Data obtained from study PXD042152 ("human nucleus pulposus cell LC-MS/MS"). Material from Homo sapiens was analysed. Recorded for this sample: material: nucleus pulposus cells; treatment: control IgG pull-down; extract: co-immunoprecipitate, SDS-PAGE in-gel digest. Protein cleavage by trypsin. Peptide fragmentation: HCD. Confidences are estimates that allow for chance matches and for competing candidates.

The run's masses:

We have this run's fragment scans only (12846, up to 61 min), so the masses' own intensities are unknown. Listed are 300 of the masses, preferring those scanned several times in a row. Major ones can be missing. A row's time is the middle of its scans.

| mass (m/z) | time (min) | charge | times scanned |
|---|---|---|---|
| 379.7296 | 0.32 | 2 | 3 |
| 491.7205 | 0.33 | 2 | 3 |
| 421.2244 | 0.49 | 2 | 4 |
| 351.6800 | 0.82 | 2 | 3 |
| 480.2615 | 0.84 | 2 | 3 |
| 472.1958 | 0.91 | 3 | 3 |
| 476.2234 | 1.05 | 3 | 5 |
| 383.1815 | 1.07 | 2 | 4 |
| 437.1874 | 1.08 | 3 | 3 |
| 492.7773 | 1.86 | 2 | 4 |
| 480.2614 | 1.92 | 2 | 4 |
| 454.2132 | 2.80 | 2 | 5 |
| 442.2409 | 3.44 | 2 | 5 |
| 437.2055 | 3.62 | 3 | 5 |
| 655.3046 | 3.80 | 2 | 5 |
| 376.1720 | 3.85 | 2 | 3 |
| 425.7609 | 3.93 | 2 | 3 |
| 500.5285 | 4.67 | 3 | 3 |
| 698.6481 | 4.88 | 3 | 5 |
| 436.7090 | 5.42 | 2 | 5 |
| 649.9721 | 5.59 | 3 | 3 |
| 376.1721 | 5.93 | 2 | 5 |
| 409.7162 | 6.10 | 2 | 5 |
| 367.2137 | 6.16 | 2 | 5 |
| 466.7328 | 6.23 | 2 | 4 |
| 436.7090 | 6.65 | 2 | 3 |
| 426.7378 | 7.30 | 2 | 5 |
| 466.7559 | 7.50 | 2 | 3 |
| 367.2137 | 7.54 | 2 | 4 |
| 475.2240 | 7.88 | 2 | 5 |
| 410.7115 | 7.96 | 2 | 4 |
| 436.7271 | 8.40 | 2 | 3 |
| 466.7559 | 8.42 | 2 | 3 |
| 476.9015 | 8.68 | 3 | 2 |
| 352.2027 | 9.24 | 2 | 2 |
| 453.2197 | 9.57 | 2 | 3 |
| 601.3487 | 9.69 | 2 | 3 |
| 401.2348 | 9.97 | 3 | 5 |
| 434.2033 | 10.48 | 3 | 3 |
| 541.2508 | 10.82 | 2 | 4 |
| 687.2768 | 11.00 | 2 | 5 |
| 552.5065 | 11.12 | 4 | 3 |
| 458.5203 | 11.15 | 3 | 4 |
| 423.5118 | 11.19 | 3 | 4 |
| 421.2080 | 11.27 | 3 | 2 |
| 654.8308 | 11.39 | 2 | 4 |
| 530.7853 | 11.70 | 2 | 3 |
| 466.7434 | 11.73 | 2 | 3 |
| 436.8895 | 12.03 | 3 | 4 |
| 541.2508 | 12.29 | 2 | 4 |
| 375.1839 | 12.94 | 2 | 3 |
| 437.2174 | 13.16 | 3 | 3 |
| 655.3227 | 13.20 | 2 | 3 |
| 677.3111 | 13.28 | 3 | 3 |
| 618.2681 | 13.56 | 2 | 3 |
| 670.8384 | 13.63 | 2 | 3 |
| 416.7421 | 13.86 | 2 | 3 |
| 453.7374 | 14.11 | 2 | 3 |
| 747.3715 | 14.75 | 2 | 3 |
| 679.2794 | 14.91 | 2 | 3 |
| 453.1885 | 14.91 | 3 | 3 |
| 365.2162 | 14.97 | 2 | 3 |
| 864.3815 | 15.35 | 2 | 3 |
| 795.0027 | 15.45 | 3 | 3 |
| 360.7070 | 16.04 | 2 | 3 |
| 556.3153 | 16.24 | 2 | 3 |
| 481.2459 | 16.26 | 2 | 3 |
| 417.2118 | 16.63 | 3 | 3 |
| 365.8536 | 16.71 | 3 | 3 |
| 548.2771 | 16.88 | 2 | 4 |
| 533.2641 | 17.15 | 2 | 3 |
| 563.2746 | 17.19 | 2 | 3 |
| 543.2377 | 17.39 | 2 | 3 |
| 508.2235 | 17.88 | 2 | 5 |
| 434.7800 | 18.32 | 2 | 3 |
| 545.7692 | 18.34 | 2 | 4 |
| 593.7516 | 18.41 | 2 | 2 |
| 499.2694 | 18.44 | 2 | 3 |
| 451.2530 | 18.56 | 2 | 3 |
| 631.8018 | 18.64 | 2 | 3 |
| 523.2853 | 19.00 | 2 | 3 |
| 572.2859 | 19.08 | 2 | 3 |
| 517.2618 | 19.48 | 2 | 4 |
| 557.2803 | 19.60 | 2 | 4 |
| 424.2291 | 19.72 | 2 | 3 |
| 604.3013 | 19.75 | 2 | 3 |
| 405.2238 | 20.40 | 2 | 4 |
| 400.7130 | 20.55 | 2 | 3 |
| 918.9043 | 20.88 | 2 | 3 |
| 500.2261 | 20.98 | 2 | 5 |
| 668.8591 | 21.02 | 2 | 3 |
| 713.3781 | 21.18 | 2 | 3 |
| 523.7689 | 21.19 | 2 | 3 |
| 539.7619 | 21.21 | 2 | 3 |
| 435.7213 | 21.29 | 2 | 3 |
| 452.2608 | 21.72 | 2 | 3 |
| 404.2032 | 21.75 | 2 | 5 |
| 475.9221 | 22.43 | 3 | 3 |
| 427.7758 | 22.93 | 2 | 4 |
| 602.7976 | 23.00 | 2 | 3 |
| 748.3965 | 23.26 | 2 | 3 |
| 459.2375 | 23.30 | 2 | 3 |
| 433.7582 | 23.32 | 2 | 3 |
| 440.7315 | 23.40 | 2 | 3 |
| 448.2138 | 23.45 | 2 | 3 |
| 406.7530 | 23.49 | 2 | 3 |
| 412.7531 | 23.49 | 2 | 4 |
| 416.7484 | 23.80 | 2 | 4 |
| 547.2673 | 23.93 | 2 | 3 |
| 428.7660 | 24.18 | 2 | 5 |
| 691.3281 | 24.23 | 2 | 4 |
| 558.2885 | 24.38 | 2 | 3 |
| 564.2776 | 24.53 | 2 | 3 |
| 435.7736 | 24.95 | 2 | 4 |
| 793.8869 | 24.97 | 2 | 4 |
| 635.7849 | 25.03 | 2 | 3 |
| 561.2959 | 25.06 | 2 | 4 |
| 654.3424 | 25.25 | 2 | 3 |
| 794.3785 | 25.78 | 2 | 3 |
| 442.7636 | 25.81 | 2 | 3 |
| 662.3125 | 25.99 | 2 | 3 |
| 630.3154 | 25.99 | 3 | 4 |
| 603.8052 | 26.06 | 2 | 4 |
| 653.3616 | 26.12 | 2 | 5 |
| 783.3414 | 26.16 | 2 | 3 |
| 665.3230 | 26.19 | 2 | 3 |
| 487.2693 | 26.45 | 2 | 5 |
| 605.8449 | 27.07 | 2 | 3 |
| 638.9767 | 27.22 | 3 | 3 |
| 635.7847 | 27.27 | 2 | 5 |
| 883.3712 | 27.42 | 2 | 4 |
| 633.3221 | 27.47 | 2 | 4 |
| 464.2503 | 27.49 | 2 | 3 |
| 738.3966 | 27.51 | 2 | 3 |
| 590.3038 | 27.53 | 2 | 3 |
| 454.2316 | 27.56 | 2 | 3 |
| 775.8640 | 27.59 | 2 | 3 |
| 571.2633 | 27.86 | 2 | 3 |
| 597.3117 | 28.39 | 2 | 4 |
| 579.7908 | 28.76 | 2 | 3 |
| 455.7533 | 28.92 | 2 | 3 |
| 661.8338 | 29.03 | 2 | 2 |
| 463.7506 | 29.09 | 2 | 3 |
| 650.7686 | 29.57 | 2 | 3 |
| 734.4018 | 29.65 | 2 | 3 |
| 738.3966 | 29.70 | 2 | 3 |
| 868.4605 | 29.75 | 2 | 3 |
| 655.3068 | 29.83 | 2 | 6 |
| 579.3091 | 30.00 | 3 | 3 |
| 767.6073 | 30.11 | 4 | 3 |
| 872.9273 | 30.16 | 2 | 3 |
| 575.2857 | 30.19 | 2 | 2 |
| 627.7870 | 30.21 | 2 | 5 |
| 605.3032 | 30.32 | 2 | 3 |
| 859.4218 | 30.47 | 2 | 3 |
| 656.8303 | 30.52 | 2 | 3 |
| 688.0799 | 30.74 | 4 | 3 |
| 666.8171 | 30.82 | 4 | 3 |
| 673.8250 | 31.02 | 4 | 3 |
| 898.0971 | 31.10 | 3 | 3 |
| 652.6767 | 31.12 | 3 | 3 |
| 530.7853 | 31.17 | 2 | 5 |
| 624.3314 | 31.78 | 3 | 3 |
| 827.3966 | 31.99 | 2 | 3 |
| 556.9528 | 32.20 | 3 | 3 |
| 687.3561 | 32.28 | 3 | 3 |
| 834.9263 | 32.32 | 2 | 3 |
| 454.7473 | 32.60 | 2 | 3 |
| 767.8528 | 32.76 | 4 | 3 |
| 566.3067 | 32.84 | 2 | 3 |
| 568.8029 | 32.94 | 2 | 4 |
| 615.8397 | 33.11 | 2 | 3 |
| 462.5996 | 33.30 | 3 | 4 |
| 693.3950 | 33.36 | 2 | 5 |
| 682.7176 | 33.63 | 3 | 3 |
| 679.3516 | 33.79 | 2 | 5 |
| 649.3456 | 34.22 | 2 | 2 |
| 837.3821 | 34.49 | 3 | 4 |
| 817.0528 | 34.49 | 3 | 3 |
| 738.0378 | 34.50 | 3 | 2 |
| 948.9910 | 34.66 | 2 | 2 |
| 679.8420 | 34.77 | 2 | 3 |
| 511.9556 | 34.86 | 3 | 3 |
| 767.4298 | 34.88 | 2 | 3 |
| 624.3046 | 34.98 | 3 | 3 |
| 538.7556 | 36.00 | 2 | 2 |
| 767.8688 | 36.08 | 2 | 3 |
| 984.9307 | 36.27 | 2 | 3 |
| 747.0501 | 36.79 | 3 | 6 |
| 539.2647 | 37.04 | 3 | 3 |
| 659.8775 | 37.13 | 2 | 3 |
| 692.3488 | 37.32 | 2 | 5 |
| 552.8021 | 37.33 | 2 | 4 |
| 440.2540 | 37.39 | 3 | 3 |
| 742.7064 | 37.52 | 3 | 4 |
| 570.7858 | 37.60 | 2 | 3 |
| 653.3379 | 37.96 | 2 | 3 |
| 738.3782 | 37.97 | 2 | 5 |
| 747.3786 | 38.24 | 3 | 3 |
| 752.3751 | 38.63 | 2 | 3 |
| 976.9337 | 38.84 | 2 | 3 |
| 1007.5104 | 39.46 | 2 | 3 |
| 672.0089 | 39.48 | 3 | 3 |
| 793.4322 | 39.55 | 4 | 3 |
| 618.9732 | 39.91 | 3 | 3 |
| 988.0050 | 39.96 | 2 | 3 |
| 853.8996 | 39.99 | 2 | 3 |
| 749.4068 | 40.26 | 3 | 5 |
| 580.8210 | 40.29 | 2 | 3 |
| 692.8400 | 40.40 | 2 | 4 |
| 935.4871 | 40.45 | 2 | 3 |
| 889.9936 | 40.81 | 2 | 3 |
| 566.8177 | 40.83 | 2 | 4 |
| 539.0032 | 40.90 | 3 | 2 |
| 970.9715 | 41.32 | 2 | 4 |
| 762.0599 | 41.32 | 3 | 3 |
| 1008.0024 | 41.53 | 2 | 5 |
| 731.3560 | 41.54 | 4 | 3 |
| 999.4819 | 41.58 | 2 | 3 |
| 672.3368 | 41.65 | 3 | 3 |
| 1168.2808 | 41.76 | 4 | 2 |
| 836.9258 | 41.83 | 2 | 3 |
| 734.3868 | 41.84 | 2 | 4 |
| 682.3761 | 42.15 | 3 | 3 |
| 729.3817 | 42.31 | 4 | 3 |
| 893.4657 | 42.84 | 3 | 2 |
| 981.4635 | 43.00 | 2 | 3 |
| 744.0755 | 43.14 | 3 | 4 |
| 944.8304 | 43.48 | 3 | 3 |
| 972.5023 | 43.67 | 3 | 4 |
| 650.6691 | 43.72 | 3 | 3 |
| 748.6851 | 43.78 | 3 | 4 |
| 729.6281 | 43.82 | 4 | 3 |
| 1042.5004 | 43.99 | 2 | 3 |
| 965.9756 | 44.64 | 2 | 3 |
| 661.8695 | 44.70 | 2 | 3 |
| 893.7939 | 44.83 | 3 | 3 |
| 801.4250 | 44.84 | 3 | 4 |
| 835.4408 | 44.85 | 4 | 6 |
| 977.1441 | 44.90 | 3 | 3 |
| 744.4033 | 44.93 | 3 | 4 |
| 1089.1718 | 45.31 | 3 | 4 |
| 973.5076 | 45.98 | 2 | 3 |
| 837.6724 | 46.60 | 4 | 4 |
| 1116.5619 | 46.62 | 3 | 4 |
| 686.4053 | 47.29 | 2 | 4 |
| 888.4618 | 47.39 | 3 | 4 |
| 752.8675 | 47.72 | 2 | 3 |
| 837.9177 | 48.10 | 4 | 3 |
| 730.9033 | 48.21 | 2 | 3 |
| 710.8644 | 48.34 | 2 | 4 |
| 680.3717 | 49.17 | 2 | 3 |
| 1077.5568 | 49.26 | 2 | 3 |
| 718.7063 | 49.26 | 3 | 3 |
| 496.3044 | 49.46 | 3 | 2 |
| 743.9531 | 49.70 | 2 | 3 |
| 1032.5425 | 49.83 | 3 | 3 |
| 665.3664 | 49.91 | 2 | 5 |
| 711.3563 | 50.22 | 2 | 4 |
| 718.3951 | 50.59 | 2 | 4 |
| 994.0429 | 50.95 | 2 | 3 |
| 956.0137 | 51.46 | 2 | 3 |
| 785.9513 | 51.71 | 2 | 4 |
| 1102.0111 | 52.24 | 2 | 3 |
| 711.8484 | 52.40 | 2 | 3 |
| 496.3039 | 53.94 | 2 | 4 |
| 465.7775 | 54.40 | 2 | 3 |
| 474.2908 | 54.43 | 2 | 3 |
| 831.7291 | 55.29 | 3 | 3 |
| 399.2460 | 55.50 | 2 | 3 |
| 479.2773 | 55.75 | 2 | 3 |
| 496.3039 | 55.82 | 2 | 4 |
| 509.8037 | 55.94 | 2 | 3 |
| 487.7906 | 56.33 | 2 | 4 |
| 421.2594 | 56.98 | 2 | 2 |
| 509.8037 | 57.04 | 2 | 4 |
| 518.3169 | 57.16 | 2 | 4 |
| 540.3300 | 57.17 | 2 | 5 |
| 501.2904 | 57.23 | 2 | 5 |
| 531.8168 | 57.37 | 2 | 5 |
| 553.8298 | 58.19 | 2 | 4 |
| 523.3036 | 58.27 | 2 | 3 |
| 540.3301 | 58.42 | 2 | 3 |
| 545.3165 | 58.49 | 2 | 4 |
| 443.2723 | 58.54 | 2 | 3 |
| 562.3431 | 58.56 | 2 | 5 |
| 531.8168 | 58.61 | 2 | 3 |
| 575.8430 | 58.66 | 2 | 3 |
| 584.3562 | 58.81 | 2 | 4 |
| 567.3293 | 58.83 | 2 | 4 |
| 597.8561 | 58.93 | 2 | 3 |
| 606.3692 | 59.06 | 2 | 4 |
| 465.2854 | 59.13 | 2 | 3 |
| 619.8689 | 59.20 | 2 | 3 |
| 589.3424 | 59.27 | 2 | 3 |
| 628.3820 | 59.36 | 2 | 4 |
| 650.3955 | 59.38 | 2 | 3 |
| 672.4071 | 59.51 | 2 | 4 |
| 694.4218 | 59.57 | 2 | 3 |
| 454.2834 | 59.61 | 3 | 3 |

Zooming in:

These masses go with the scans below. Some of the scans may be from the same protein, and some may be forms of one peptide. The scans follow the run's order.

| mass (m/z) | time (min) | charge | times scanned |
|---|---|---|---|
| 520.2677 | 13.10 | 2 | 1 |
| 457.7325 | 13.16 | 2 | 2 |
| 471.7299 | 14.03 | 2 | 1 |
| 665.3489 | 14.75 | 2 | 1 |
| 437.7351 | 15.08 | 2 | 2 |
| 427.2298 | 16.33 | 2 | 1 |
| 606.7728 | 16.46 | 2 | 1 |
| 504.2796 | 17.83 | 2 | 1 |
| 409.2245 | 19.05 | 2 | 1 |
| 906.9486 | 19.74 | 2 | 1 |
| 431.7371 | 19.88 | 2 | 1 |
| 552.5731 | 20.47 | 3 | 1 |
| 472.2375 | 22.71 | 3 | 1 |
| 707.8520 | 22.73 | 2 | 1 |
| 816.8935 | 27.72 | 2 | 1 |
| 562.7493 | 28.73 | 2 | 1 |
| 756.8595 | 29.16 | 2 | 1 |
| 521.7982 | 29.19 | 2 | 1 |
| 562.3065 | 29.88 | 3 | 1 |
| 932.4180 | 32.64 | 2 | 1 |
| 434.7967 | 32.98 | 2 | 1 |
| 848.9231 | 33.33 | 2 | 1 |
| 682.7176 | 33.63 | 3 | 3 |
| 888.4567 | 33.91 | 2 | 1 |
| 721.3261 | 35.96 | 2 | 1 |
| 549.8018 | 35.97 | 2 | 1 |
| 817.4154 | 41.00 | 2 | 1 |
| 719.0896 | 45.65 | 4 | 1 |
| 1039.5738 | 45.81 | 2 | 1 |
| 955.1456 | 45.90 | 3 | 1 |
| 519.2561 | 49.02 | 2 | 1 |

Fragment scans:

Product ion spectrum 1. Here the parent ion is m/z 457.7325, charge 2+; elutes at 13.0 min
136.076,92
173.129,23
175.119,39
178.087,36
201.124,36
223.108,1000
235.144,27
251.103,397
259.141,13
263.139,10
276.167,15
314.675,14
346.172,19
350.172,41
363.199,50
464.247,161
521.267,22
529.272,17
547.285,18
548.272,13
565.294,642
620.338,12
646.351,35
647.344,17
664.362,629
Assignments:
  175.119 y1
  276.167 y2
  363.199 y3
  464.247 y4
  565.294 y5
  664.362 y6
  251.103 b2
  350.172 b3
  259.141 y2-NH3
  346.172 y3-NH3
  547.285 y5-H2O
  548.272 y5-NH3
  646.351 y6-H2O
  223.108 a2
  173.129 int VT-CO
  201.124 int VT
  235.144 int YV-CO
  263.139 int YV
  136.076 imm. Y
Ranking:
1. SYVTTSTR (99%)
Source protein: Vimentin (VIM, P08670)

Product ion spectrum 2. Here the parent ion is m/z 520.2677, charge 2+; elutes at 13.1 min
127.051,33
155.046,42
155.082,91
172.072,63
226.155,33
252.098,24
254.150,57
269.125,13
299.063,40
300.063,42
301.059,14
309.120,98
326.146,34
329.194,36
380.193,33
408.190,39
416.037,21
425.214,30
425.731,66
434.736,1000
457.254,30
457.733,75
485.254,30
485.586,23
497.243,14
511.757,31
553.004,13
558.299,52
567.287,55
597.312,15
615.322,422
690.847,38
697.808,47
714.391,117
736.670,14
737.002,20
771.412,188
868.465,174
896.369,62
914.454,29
Assignments:
  329.194 y3
  457.254 y4
  558.299 y5
  615.322 y6
  714.391 y7
  771.412 y8
  868.465 y9
  434.736 y9(2+)
  172.072 b2
  269.125 b3
  326.146 b4
  425.214 b5
  597.312 y6-H2O
  425.731 y9-H2O(2+)
  155.046 b2-NH3
  252.098 b3-NH3
  309.120 b4-NH3
  408.190 b5-NH3
  511.757 precursor-NH3(2+)
  155.082 int PG
  254.150 int PGV
Ranking:
1. GNPGVGTQGPR (99%)
Source protein: Collagen alpha-1(XIV) chain (COL14A1, Q05707)

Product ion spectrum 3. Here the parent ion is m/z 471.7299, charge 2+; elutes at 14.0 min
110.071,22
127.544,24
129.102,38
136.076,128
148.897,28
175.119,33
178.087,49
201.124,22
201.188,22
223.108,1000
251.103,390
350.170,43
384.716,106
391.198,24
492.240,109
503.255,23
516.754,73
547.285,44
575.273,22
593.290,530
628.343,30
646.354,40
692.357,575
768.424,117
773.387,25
Compared with scan 1, the neutral mass is about 27.99 Da heavier. Shared peaks include that scan's b2, b3 and y1. Moved by the same mass: scan 1's y3 to 391.198, y4 to 492.240, y5 to 593.290, y6 to 692.357.
Assignments:
  175.119 y1
  391.198 y3
  492.240 y4
  593.290 y5
  692.357 y6
  251.103 b2
  350.170 b3
  575.273 y5-H2O
  223.108 a2
  201.124 int VT
  136.076 imm. Y
Ranking:
1. SYVTTS[Formyl]TR (75%)
2. SYVTTST[Formyl]R (10%)
Positional isomers that this scan does not fully resolve.
Source protein: Vimentin (VIM, P08670)

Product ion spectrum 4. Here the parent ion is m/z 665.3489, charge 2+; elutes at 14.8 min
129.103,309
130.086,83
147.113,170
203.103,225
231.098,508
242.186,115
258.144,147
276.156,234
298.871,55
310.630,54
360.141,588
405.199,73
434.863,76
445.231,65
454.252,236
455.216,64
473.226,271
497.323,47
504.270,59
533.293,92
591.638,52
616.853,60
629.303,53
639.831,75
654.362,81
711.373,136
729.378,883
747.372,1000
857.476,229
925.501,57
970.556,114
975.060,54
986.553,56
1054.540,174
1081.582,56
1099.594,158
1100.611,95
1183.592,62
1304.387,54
Assignments:
  147.113 y1
  276.156 y2
  405.199 y3
  504.270 y4
  729.378 y6
  857.476 y7
  970.556 y8
  1099.594 y9
  231.098 b2
  360.141 b3
  473.226 b4
  925.501 b8
  1054.540 b9
  1183.592 b10
  129.103 y1-H2O
  130.086 y1-NH3
  258.144 y2-H2O
  711.373 y6-H2O
  1081.582 y9-H2O
  455.216 b4-H2O
  454.252 b8-H2O(2+)
  203.103 a2
  445.231 a4
  242.186 int LK
Ranking:
1. TEELKPQVEEK (99%)
Source protein: Ras GTPase-activating protein-binding protein 2 (G3BP2, Q9UN86)

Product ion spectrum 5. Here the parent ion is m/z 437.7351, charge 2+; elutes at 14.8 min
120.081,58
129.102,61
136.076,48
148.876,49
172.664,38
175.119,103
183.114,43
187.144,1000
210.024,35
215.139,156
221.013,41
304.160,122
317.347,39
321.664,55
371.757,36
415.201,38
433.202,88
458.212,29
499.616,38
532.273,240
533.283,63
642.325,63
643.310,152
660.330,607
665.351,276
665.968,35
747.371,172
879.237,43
Assignments:
  175.119 y1
  304.160 y2
  433.202 y3
  532.273 y4
  660.330 y5
  215.139 b2
  642.325 y5-H2O
  643.310 y5-NH3
  321.664 y5-H2O(2+)
  187.144 a2
Ranking:
1. TLQVEER (99%)
Source protein: Coiled-coil domain-containing protein 80 (CCDC80, Q76M96)

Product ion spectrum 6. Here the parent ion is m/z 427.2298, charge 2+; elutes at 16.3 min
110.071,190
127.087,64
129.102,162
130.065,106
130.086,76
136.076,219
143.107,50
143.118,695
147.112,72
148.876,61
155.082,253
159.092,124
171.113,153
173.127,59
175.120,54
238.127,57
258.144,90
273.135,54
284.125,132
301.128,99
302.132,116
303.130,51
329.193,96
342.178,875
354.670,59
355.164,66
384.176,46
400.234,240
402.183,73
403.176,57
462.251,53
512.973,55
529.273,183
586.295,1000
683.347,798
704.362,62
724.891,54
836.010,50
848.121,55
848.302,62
Assignments:
  175.120 y1
  329.193 y3
  400.234 y4
  529.273 y5
  586.295 y6
  683.347 y7
  342.178 y7(2+)
  171.113 b2
  143.118 a2
  127.087 int PG-CO
  155.082 int PG
  284.125 int PGE
  355.164 int PGEA
Ranking:
1. GLPGEAGPR (99%)
Source protein: Collagen alpha-1(XI) chain (COL11A1, P12107)

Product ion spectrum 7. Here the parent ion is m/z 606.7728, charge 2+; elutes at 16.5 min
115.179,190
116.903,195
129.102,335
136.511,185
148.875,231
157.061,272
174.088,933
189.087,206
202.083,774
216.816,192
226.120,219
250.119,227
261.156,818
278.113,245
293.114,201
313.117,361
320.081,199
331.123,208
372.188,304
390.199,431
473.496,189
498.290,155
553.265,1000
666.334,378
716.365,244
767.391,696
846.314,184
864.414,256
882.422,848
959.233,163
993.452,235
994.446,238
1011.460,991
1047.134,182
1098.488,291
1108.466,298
Assignments:
  261.156 y2
  390.199 y3
  553.265 y4
  666.334 y5
  767.391 y6
  882.422 y7
  1011.460 y8
  1098.488 y9
  202.083 b2
  331.123 b3
  129.102 y1-H2O
  372.188 y3-H2O
  864.414 y7-H2O
  993.452 y8-H2O
  994.446 y8-NH3
  313.117 b3-H2O
  174.088 a2
  293.114 int YE
Ranking:
1. NSEDTLYENK (99%)
Source protein: Collagen alpha-1(XI) chain (COL11A1, P12107)

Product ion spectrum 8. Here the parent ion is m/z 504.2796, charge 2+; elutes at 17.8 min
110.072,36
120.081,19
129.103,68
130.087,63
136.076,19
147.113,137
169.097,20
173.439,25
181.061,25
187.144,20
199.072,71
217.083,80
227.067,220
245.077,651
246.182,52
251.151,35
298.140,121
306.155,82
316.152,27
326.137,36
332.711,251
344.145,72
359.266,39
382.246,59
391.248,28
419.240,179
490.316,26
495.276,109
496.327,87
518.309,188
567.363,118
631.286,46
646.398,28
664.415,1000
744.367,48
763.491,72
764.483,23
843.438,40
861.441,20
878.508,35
Assignments:
  147.113 y1
  246.182 y2
  359.266 y3
  496.327 y4
  567.363 y5
  664.415 y6
  332.711 y6(2+)
  763.491 y7
  382.246 y7(2+)
  878.508 y8
  245.077 b2
  344.145 b3
  861.441 b8
  129.103 y1-H2O
  130.087 y1-NH3
  227.067 b2-H2O
  326.137 b3-H2O
  631.286 b6-H2O
  744.367 b7-H2O
  843.438 b8-H2O
  217.083 a2
  316.152 a3
  495.276 precursor-H2O(2+)
  169.097 int PA
  251.151 int HL
  306.155 int PAH
  419.240 int PAHL
  518.309 int PAHLV
  110.072 imm. H
Ranking:
1. EDVPAHLVK (99%)
Source protein: Coiled-coil domain-containing protein 80 (CCDC80, Q76M96)

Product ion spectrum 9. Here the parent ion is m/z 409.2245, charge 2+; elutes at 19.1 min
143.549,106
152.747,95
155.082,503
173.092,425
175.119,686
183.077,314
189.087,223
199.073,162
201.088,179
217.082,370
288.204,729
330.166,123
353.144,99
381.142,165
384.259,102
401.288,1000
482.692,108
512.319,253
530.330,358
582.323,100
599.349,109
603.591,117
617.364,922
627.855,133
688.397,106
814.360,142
Assignments:
  175.119 y1
  288.204 y2
  401.288 y3
  530.330 y4
  617.364 y5
  688.397 y6
  201.088 b2
  384.259 y3-NH3
  512.319 y4-H2O
  599.349 y5-H2O
  183.077 b2-H2O
  173.092 a2
  189.087 int SE-CO
  199.073 int SE-H2O
  217.082 int SE
  330.166 int SEL
Ranking:
1. EASELLR (99%)
Source protein: Unconventional myosin-Ic (MYO1C, O00159) (or a close relative)

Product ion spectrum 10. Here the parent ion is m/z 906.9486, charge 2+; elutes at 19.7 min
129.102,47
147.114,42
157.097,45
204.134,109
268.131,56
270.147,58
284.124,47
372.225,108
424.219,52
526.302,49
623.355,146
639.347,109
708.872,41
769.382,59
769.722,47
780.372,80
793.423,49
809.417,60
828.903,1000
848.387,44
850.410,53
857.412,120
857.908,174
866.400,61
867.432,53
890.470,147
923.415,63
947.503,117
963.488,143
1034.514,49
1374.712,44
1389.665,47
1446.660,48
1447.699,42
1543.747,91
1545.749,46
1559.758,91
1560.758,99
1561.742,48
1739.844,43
Assignments:
  147.114 y1
  204.134 y2
  372.225 y4
  526.302 y6
  623.355 y7
  793.423 y9
  890.470 y10
  947.503 y11
  1389.665 y16
  1559.758 y18
  780.372 y18(2+)
  828.903 y19(2+)
  857.412 y20(2+)
  157.097 b2
  424.219 b5
  866.400 b10
  923.415 b11
  848.387 b10-H2O
  129.102 a2
  268.131 int GPP[Oxidation]
  284.124 int P[Oxidation]GP[Oxidation]
  857.908 y20(2+) isotope
  1560.758 y18 isotope
Ranking:
1. VGPP[Oxidation]GP[Oxidation]SGNAGPP[Oxidation]GPPGPAGK (60%)
Source protein: Collagen alpha-1(I) chain (COL1A1, P02452), if the peptide is right

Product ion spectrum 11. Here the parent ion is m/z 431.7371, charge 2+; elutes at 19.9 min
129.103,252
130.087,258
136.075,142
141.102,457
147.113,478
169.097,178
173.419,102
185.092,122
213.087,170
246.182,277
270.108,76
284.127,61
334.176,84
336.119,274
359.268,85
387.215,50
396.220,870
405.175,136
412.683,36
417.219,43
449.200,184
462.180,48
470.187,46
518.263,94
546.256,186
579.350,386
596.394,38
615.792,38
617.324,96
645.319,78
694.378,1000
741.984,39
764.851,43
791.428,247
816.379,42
Assignments:
  147.113 y1
  246.182 y2
  359.268 y3
  579.350 y5
  694.378 y6
  791.428 y7
  396.220 y7(2+)
  169.097 b2
  284.127 b3
  129.103 y1-H2O
  130.087 y1-NH3
  387.215 y7-H2O(2+)
  141.102 a2
  185.092 int PD-CO
  213.087 int PD
  270.108 int PDG
  334.176 int GYI
  336.119 int DGY
  546.256 int PDGYI
  136.075 imm. Y
Ranking:
1. APDGYIVK (99%)
Source protein: ATP-dependent RNA helicase DDX1 (DDX1, Q92499)

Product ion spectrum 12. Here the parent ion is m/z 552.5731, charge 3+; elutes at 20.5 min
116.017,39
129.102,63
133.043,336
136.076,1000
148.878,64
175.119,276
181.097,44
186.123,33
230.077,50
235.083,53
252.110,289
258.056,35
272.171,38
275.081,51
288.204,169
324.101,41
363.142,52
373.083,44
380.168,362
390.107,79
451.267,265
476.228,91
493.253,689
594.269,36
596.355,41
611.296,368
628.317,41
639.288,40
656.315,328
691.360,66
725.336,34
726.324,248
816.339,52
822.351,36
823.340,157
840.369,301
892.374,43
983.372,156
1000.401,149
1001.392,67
Assignments:
  175.119 y1
  288.204 y2
  451.267 y3
  611.296 y4
  726.324 y5
  840.369 y6
  1000.401 y7
  252.110 b2
  380.168 b3
  493.253 b4
  656.315 b5
  816.339 b6
  594.269 y4-NH3
  822.351 y6-H2O
  823.340 y6-NH3
  983.372 y7-NH3
  235.083 b2-NH3
  363.142 b3-NH3
  476.228 b4-NH3
  639.288 b5-NH3
  628.317 a5
  230.077 int ND
  275.081 int C[Carbamidomethyl]N
  324.101 int YC[Carbamidomethyl]
  390.107 int C[Carbamidomethyl]ND
  133.043 imm. C(cam)
  136.076 imm. Y
Ranking:
1. NHQLYC[Carbamidomethyl]NDC[Carbamidomethyl]YLR (99%)
Source protein: LIM domain only protein 7 (LMO7, Q8WWI1)

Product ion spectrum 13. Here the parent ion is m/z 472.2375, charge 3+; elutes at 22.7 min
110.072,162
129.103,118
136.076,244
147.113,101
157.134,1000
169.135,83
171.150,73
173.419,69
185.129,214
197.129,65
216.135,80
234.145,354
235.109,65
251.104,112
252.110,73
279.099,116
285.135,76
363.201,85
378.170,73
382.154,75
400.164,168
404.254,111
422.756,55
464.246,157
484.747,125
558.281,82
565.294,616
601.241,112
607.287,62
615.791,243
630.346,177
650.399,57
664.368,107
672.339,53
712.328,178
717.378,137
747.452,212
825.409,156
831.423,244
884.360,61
Assignments:
  147.113 y1
  234.145 y2
  404.254 y4
  630.346 y6
  717.378 y7
  831.423 y8
  484.747 y9(2+)
  558.281 y10(2+)
  615.791 y11(2+)
  672.339 y12(2+)
  185.129 b2
  129.103 y1-H2O
  216.135 y2-H2O
  607.287 y11-NH3(2+)
  157.134 a2
  252.110 int HN
  285.135 int FH
  400.164 int DFH
  110.072 imm. H
Ranking:
1. ALDFHNSPEGISK (99%)
Source protein: Collagen alpha-1(XI) chain (COL11A1, P12107)

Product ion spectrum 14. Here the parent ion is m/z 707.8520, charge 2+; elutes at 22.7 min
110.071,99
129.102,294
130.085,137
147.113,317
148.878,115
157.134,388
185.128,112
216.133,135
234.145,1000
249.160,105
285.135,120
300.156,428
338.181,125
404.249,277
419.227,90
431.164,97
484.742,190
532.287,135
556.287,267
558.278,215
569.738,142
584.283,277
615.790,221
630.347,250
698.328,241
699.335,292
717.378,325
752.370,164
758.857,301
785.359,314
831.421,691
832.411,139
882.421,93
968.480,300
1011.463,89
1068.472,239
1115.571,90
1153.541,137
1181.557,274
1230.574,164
The same neutral mass as scan 13, at another charge and at about the same time. Recurring here: that scan's y2, y4, y6, y7, y8, y9(2+), y10(2+) and y11(2+).
Assignments:
  147.113 y1
  234.145 y2
  404.249 y4
  630.347 y6
  717.378 y7
  831.421 y8
  968.480 y9
  484.742 y9(2+)
  558.278 y10(2+)
  1230.574 y11
  615.790 y11(2+)
  185.128 b2
  300.156 b3
  584.283 b5
  698.328 b6
  785.359 b7
  882.421 b8
  1011.463 b9
  1068.472 b10
  1181.557 b11
  129.102 y1-H2O
  130.085 y1-NH3
  216.133 y2-H2O
  157.134 a2
  556.287 a5
  699.335 precursor-NH3(2+)
  285.135 int FH
  110.071 imm. H
Ranking:
1. ALDFHNSPEGISK (99%)
Source protein: Collagen alpha-1(XI) chain (COL11A1, P12107)

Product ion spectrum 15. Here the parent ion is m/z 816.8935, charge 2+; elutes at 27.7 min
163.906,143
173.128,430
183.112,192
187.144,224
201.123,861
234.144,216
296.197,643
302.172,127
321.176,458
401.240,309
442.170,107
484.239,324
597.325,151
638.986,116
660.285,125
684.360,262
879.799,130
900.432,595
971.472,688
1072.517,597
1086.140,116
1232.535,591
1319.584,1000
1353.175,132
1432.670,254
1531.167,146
Assignments:
  234.144 y2
  321.176 y3
  484.239 y4
  597.325 y5
  684.360 y6
  900.432 y8
  971.472 y9
  1072.517 y10
  1232.535 y11
  1319.584 y12
  660.285 y12(2+)
  1432.670 y13
  201.123 b2
  401.240 b4
  183.112 b2-H2O
  296.197 b3-H2O
  173.128 a2
  302.172 int TIS
Ranking:
1. VTISC[Carbamidomethyl]TASESLYSSK (99%)

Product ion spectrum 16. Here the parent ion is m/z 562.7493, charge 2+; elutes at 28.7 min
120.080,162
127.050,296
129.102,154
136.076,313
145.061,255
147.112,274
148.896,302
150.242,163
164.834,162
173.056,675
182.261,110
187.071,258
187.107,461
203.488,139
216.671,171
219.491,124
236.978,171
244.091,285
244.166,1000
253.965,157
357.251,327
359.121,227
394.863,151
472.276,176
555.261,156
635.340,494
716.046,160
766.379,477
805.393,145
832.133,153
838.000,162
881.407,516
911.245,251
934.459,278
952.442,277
Assignments:
  147.112 y1
  244.166 y2
  357.251 y3
  472.276 y4
  635.340 y5
  766.379 y6
  881.407 y7
  952.442 y8
  173.056 b2
  244.091 b3
  359.121 b4
  129.102 y1-H2O
  145.061 a2
  187.071 int DA
  136.076 imm. Y
Ranking:
1. GDADMYDLPK (99%)
Source protein: Emerin (EMD, P50402)

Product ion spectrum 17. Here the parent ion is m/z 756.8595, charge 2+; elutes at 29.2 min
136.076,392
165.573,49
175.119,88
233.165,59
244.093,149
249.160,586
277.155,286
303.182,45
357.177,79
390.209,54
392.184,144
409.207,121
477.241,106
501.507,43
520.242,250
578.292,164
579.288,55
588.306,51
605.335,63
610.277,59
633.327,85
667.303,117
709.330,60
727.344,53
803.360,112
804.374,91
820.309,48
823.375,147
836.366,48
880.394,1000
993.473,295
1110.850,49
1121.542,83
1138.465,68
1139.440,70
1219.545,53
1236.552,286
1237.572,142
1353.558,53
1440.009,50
Assignments:
  175.119 y1
  303.182 y2
  390.209 y3
  477.241 y4
  578.292 y5
  709.330 y6
  823.375 y7
  880.394 y8
  993.473 y9
  1121.542 y10
  1236.552 y11
  277.155 b2
  392.184 b3
  520.242 b4
  633.327 b5
  1219.545 y11-NH3
  610.277 y11-NH3(2+)
  249.160 a2
  244.093 int DQ
  357.177 int LDQ
  136.076 imm. Y
Ranking:
1. YLDQIGNMTSSQR (99%)
Source protein: LIM domain only protein 7 (LMO7, Q8WWI1)

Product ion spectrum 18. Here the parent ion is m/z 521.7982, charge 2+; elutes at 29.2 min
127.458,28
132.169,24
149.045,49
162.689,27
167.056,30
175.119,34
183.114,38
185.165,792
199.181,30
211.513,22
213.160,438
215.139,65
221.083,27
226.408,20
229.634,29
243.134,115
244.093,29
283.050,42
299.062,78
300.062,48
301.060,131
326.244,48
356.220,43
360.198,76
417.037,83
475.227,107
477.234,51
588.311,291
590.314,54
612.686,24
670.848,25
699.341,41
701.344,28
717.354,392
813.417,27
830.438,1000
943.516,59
Assignments:
  175.119 y1
  360.198 y3
  475.227 y4
  588.311 y5
  717.354 y6
  830.438 y7
  943.516 y8
  213.160 b2
  326.244 b3
  699.341 y6-H2O
  813.417 y7-NH3
  185.165 a2
  215.139 int LE-CO
  243.134 int LE
  356.220 int ILE
Ranking:
1. VILEIDNAR (99%)
Source protein: Keratin, type I cytoskeletal 13 (KRT13, P13646) (or a close relative), a common contaminant

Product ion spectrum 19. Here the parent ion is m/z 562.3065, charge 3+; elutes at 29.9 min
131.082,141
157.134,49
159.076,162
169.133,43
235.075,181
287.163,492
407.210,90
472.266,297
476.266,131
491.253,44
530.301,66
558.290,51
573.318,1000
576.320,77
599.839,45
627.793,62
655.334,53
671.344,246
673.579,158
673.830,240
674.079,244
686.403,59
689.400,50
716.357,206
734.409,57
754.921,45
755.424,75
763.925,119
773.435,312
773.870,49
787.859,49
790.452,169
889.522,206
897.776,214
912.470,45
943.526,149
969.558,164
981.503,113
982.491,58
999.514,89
Assignments:
  476.266 y4
  573.318 y5
  287.163 y5(2+)
  686.403 y6
  773.435 y7
  969.558 y9
  763.925 y14(2+)
  159.076 b2
  716.357 b7
  407.210 b8(2+)
  999.514 b10
  755.424 y7-H2O
  754.921 y14-H2O(2+)
  981.503 b10-H2O
  982.491 b10-NH3
  491.253 b10-H2O(2+)
  131.082 a2
Ranking:
1. SASVNKEPVSLPGIMR (90%)
Source protein: LIM domain only protein 7 (LMO7, Q8WWI1)

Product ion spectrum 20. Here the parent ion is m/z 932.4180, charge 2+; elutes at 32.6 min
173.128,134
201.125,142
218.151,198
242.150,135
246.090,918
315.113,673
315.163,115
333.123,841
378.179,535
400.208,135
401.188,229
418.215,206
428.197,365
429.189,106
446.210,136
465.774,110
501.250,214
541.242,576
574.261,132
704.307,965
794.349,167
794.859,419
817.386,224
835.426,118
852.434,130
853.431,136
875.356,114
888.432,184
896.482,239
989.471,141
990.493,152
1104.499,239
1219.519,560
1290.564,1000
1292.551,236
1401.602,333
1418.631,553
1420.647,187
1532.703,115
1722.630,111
Assignments:
  218.151 y2
  378.179 y3
  541.242 y4
  704.307 y5
  817.386 y6
  888.432 y7
  989.471 y8
  1104.499 y9
  1219.519 y10
  1290.564 y11
  1418.631 y12
  246.090 b2
  333.123 b3
  446.210 b4
  574.261 b5
  875.356 b8
  201.125 y2-NH3
  1401.602 y12-NH3
  315.113 b3-H2O
  428.197 b4-H2O
  429.189 b4-NH3
  242.150 int LQ
  315.163 int NSL
Ranking:
1. MNSLQADDTAIYYC[Carbamidomethyl]AK (99%)

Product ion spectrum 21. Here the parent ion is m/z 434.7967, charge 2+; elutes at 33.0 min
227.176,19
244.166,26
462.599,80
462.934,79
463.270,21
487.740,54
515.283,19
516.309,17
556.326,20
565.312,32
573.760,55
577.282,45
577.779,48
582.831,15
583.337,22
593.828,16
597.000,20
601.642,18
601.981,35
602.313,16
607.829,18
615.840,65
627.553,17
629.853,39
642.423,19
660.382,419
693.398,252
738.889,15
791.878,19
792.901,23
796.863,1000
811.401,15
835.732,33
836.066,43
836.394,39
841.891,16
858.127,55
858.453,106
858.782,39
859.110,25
Assignments: no assignments
Ranking: unassigned

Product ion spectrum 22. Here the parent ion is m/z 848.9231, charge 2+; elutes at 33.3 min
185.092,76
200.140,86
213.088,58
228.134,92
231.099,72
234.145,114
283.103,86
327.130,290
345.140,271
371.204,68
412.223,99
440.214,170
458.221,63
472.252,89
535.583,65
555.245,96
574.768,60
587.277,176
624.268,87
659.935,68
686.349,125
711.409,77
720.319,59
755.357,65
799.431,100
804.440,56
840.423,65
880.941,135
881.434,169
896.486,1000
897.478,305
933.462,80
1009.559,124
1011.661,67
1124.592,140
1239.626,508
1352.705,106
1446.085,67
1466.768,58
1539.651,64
Assignments:
  234.145 y2
  371.204 y3
  472.252 y4
  587.277 y5
  686.349 y6
  799.431 y7
  896.486 y8
  1009.559 y9
  1124.592 y10
  1239.626 y11
  1352.705 y12
  1466.768 y13
  231.099 b2
  345.140 b3
  458.221 b4
  213.088 b2-H2O
  327.130 b3-H2O
  440.214 b4-H2O
  555.245 b5-H2O
  840.423 precursor-NH3(2+)
  200.140 int NL-CO
  228.134 int NL
Ranking:
1. ETNLDS[Formyl]LPLVDTHSK (90%)
Source protein: Vimentin (VIM, P08670)

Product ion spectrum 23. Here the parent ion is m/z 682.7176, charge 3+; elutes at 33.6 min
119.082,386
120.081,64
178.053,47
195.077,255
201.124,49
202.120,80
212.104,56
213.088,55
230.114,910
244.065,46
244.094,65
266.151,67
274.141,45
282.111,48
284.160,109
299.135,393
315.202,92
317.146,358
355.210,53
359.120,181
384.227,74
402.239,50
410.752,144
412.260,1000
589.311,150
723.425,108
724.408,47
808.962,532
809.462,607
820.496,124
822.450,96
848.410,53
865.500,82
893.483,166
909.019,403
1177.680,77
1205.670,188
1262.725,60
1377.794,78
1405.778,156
Assignments:
  315.202 y3
  412.260 y4
  820.496 y8
  410.752 y8(2+)
  1262.725 y12
  808.962 y15(2+)
  865.500 y16(2+)
  909.019 y17(2+)
  230.114 b2
  317.146 b3
  201.124 y2-NH3
  402.239 y8-NH3(2+)
  212.104 b2-H2O
  213.088 b2-NH3
  299.135 b3-H2O
  202.120 a2
  266.151 int PPA
  355.210 int PTR
  120.081 imm. F
  809.462 y15(2+) isotope
Ranking:
1. TQSLPTRPPTFPPTIPPAK (90%)
Source protein: Collagen alpha-1(XIV) chain (COL14A1, Q05707)

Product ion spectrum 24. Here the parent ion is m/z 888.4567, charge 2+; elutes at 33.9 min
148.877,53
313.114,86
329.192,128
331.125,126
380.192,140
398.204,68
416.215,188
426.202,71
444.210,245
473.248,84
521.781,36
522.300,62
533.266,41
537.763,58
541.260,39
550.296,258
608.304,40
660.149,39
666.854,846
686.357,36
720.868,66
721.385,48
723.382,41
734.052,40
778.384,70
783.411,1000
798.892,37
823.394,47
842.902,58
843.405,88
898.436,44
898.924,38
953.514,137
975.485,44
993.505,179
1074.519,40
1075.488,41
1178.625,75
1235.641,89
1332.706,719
Assignments:
  329.192 y3
  473.248 y5
  686.357 y8
  783.411 y9
  953.514 y11
  1178.625 y13
  1235.641 y14
  1332.706 y15
  666.854 y15(2+)
  331.125 b4
  444.210 b5
  541.260 b6
  823.394 b9
  993.505 b11
  313.114 b4-H2O
  426.202 b5-H2O
  975.485 b11-H2O
  416.215 a5
  380.192 int PGPQ
  550.296 int PGPQGI
Ranking:
1. GDTGLPGPQGIPGGVGSPGR (90%)
Source protein: Collagen alpha-1(XIV) chain (COL14A1, Q05707)

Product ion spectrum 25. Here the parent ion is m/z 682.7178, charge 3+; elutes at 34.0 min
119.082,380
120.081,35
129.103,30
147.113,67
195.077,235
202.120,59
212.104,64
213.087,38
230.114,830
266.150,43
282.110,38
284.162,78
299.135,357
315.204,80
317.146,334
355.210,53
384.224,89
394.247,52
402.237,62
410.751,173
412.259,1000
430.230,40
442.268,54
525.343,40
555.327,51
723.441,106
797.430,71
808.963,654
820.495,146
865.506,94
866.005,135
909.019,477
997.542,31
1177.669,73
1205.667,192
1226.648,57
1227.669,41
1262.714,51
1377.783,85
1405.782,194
Same precursor as scan 23 and at about the same time. The peaks in common include that scan's y3, y4, y8, y8(2+), y12, y15(2+), y16(2+) and y17(2+).
Assignments:
  147.113 y1
  315.204 y3
  412.259 y4
  525.343 y5
  723.441 y7
  820.495 y8
  410.751 y8(2+)
  1262.714 y12
  808.963 y15(2+)
  865.506 y16(2+)
  909.019 y17(2+)
  230.114 b2
  317.146 b3
  430.230 b4
  1226.648 b11
  129.103 y1-H2O
  394.247 y4-H2O
  402.237 y8-NH3(2+)
  212.104 b2-H2O
  213.087 b2-NH3
  299.135 b3-H2O
  202.120 a2
  266.150 int PPA
  355.210 int PTR
  120.081 imm. F
  866.005 y16(2+) isotope
Ranking:
1. TQSLPTRPPTFPPTIPPAK (99%)
Source protein: Collagen alpha-1(XIV) chain (COL14A1, Q05707)

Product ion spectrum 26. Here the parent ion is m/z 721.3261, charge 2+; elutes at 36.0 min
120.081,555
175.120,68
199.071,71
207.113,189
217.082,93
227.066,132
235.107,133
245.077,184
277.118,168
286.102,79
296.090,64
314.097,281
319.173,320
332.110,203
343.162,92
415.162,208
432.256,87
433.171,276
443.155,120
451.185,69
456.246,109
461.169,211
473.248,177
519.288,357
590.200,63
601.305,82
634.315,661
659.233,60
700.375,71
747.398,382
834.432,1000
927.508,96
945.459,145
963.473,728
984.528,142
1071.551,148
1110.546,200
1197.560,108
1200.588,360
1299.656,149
Assignments:
  175.120 y1
  319.173 y3
  432.256 y4
  519.288 y5
  634.315 y6
  747.398 y7
  834.432 y8
  963.473 y9
  1110.546 y10
  1197.560 y11
  245.077 b2
  332.110 b3
  945.459 y9-H2O
  227.066 b2-H2O
  314.097 b3-H2O
  461.169 b4-H2O
  217.082 a2
  207.113 int SF-CO
  235.107 int SF
  277.118 int FE
  451.185 int SFES
  120.081 imm. F
Ranking:
1. EDSFESLDSLGSR (99%)
Source protein: LIM domain only protein 7 (LMO7, Q8WWI1)

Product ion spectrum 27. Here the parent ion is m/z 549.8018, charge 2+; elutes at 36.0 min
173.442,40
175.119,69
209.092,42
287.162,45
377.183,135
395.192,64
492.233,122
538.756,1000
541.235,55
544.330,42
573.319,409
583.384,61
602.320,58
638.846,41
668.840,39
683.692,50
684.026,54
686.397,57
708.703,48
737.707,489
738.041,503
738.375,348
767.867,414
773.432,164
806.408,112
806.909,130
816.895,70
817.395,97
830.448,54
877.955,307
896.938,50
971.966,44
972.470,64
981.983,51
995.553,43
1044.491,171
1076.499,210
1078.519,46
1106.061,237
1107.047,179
Against scan 19, this peptide measures about 586.31 Da lighter. Recurring here: scan 19's y5, y5(2+), y6 and y7.
Assignments:
  175.119 y1
  573.319 y5
  287.162 y5(2+)
  686.397 y6
  773.432 y7
  209.092 b2-H2O
  395.192 b4-H2O
Ranking:
1. EPVSLPGIMR (90%)
Source protein: LIM domain only protein 7 (LMO7, Q8WWI1)

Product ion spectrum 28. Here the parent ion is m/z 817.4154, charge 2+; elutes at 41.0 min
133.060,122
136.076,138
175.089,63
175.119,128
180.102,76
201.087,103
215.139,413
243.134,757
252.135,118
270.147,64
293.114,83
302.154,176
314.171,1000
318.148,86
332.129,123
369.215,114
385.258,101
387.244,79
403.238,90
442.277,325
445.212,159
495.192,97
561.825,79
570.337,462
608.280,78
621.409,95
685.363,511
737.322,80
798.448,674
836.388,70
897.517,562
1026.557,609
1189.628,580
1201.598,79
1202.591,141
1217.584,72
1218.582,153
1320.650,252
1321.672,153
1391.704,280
Assignments:
  175.119 y1
  385.258 y3
  442.277 y4
  570.337 y5
  685.363 y6
  798.448 y7
  897.517 y8
  1026.557 y9
  1189.628 y10
  1320.650 y11
  1391.704 y12
  243.134 b2
  314.171 b3
  445.212 b4
  608.280 b5
  737.322 b6
  836.388 b7
  215.139 a2
  201.087 int EA
  293.114 int YE
  332.129 int EAM
  495.192 int EAMY
  136.076 imm. Y
Ranking:
1. LEAMYEVIDQGPIR (99%)
Source protein: Coiled-coil domain-containing protein 80 (CCDC80, Q76M96)

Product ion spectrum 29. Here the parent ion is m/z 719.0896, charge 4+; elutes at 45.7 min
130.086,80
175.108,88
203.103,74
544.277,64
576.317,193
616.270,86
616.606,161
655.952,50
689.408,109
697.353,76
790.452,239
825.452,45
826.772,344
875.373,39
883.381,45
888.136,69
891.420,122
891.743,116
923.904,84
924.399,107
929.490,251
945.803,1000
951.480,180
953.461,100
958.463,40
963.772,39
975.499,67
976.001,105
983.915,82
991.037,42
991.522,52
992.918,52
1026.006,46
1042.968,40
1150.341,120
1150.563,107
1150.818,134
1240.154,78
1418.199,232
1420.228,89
Assignments:
  576.317 y5
  689.408 y6
  790.452 y7
  875.373 y17(2+)
  923.904 y18(2+)
  203.103 b2
  130.086 y1-NH3
  175.108 a2
  924.399 y18(2+) isotope
Ranking:
1. TTPPSVYPLAPGC[Carbamidomethyl]GDTTGSSVTLGC[Carbamidomethyl]LVK + a calcium ion in place of two protons (+37.947 Da) (site open) (40%)

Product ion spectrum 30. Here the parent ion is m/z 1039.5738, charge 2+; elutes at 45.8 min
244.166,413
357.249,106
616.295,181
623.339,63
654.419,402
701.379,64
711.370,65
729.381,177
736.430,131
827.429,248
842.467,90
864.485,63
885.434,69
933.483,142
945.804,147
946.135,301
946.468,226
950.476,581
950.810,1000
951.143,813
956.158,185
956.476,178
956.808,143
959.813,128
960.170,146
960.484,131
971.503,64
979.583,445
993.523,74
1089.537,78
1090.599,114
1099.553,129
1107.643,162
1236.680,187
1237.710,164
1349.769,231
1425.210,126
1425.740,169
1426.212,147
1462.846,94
Assignments:
  244.166 y2
  357.249 y3
  654.419 y6
  979.583 y9
  1107.643 y10
  1236.680 y11
  1349.769 y12
  1462.846 y13
  616.295 b6
  729.381 b7
  842.467 b8
  971.503 b9
  1099.553 b10
  1090.599 y10-NH3
  711.370 b7-H2O
  701.379 a7
  623.339 int PLDPSL
Ranking:
1. ITSEGQILEQPLDPSLIPK (90%)
Source protein: Coiled-coil domain-containing protein 80 (CCDC80, Q76M96)

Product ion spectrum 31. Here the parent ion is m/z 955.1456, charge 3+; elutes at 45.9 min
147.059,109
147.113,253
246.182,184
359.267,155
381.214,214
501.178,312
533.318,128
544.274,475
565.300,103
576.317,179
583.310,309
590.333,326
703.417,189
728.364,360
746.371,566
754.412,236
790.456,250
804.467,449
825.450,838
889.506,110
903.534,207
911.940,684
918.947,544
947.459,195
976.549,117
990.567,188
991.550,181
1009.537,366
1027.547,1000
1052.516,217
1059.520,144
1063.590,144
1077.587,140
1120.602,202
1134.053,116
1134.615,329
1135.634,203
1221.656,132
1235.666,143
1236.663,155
Assignments: no assignments
Ranking: unidentified

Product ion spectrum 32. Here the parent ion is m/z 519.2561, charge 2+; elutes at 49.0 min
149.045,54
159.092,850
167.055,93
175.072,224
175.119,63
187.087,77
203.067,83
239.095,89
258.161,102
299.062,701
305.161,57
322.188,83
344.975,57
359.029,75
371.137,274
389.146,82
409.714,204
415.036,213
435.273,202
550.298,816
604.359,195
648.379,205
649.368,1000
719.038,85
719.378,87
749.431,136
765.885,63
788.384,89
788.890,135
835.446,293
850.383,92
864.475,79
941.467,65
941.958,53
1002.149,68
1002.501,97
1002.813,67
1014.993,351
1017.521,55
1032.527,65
Assignments: no assignments
Ranking: unknown

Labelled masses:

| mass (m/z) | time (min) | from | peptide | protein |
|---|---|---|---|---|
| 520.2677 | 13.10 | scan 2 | GNPGVGTQGPR | COL14A1 |
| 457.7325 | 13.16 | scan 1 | SYVTTSTR | VIM |
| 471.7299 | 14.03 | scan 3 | SYVTTS[Formyl]TR (site uncertain) | VIM |
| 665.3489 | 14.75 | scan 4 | TEELKPQVEEK | G3BP2 |
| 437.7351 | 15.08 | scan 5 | TLQVEER | CCDC80 |
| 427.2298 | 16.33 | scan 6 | GLPGEAGPR | COL11A1 |
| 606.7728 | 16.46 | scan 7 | NSEDTLYENK | COL11A1 |
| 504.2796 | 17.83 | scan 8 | EDVPAHLVK | CCDC80 |
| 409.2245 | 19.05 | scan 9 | EASELLR | MYO1C (or a close relative) |
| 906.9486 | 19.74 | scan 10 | VGPP[Oxidation]GP[Oxidation]SGNAGPP[Oxidation]GPPGPAGK (uncertain) | COL1A1, if the peptide is right |
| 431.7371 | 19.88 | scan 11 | APDGYIVK | DDX1 |
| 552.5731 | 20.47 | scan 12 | NHQLYC[Carbamidomethyl]NDC[Carbamidomethyl]YLR | LMO7 |
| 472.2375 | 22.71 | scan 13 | ALDFHNSPEGISK | COL11A1 |
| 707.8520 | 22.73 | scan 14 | ALDFHNSPEGISK | COL11A1 |
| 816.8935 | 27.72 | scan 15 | VTISC[Carbamidomethyl]TASESLYSSK | - |
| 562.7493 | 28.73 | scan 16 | GDADMYDLPK | EMD |
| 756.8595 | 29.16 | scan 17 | YLDQIGNMTSSQR | LMO7 |
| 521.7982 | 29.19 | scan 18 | VILEIDNAR | KRT13 (or a close relative), a contaminant |
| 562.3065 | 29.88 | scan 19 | SASVNKEPVSLPGIMR | LMO7 |
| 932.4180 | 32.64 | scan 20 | MNSLQADDTAIYYC[Carbamidomethyl]AK | - |
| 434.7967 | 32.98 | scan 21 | unknown | - |
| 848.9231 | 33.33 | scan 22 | ETNLDS[Formyl]LPLVDTHSK | VIM |
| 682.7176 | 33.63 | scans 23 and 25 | TQSLPTRPPTFPPTIPPAK | COL14A1 |
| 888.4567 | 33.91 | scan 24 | GDTGLPGPQGIPGGVGSPGR | COL14A1 |
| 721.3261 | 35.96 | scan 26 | EDSFESLDSLGSR | LMO7 |
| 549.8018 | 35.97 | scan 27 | EPVSLPGIMR | LMO7 |
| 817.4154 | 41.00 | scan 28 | LEAMYEVIDQGPIR | CCDC80 |
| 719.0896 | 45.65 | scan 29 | TTPPSVYPLAPGC[Carbamidomethyl]GDTTGSSVTLGC[Carbamidomethyl]LVK with a calcium ion in place of two protons (+37.947 Da) (unlocalised) (only a guess) | - |
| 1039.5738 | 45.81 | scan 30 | ITSEGQILEQPLDPSLIPK | CCDC80 |
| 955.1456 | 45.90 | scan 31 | unknown | - |
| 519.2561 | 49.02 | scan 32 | unknown | - |

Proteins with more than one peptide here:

- Scans 1, 3 and 22: 2 peptides of Vimentin (VIM, P08670). These scans cover residues 29-36 and 425-439 of its 466 residues.
- Scans 2, 23, 24 and 25: 3 peptides of Collagen alpha-1(XIV) chain (COL14A1, Q05707). These scans cover residues 1005-1023, 1527-1546 and 1702-1712 of its 1796 residues.
- Scans 5, 8, 28 and 30: 4 peptides of Coiled-coil domain-containing protein 80 (CCDC80, Q76M96). These scans cover residues 203-221, 241-247, 254-267 and 843-851 of its 950 residues.
- Scans 6, 7, 13 and 14: 3 peptides of Collagen alpha-1(XI) chain (COL11A1, P12107). These scans cover residues 44-56, 354-363 and 643-651 of its 1806 residues.
- Scans 12, 17, 19, 26 and 27: 5 peptides of LIM domain only protein 7 (LMO7, Q8WWI1). These scans cover residues 244-256, 1440-1452, 1491-1506 and 1663-1674 of its 1683 residues.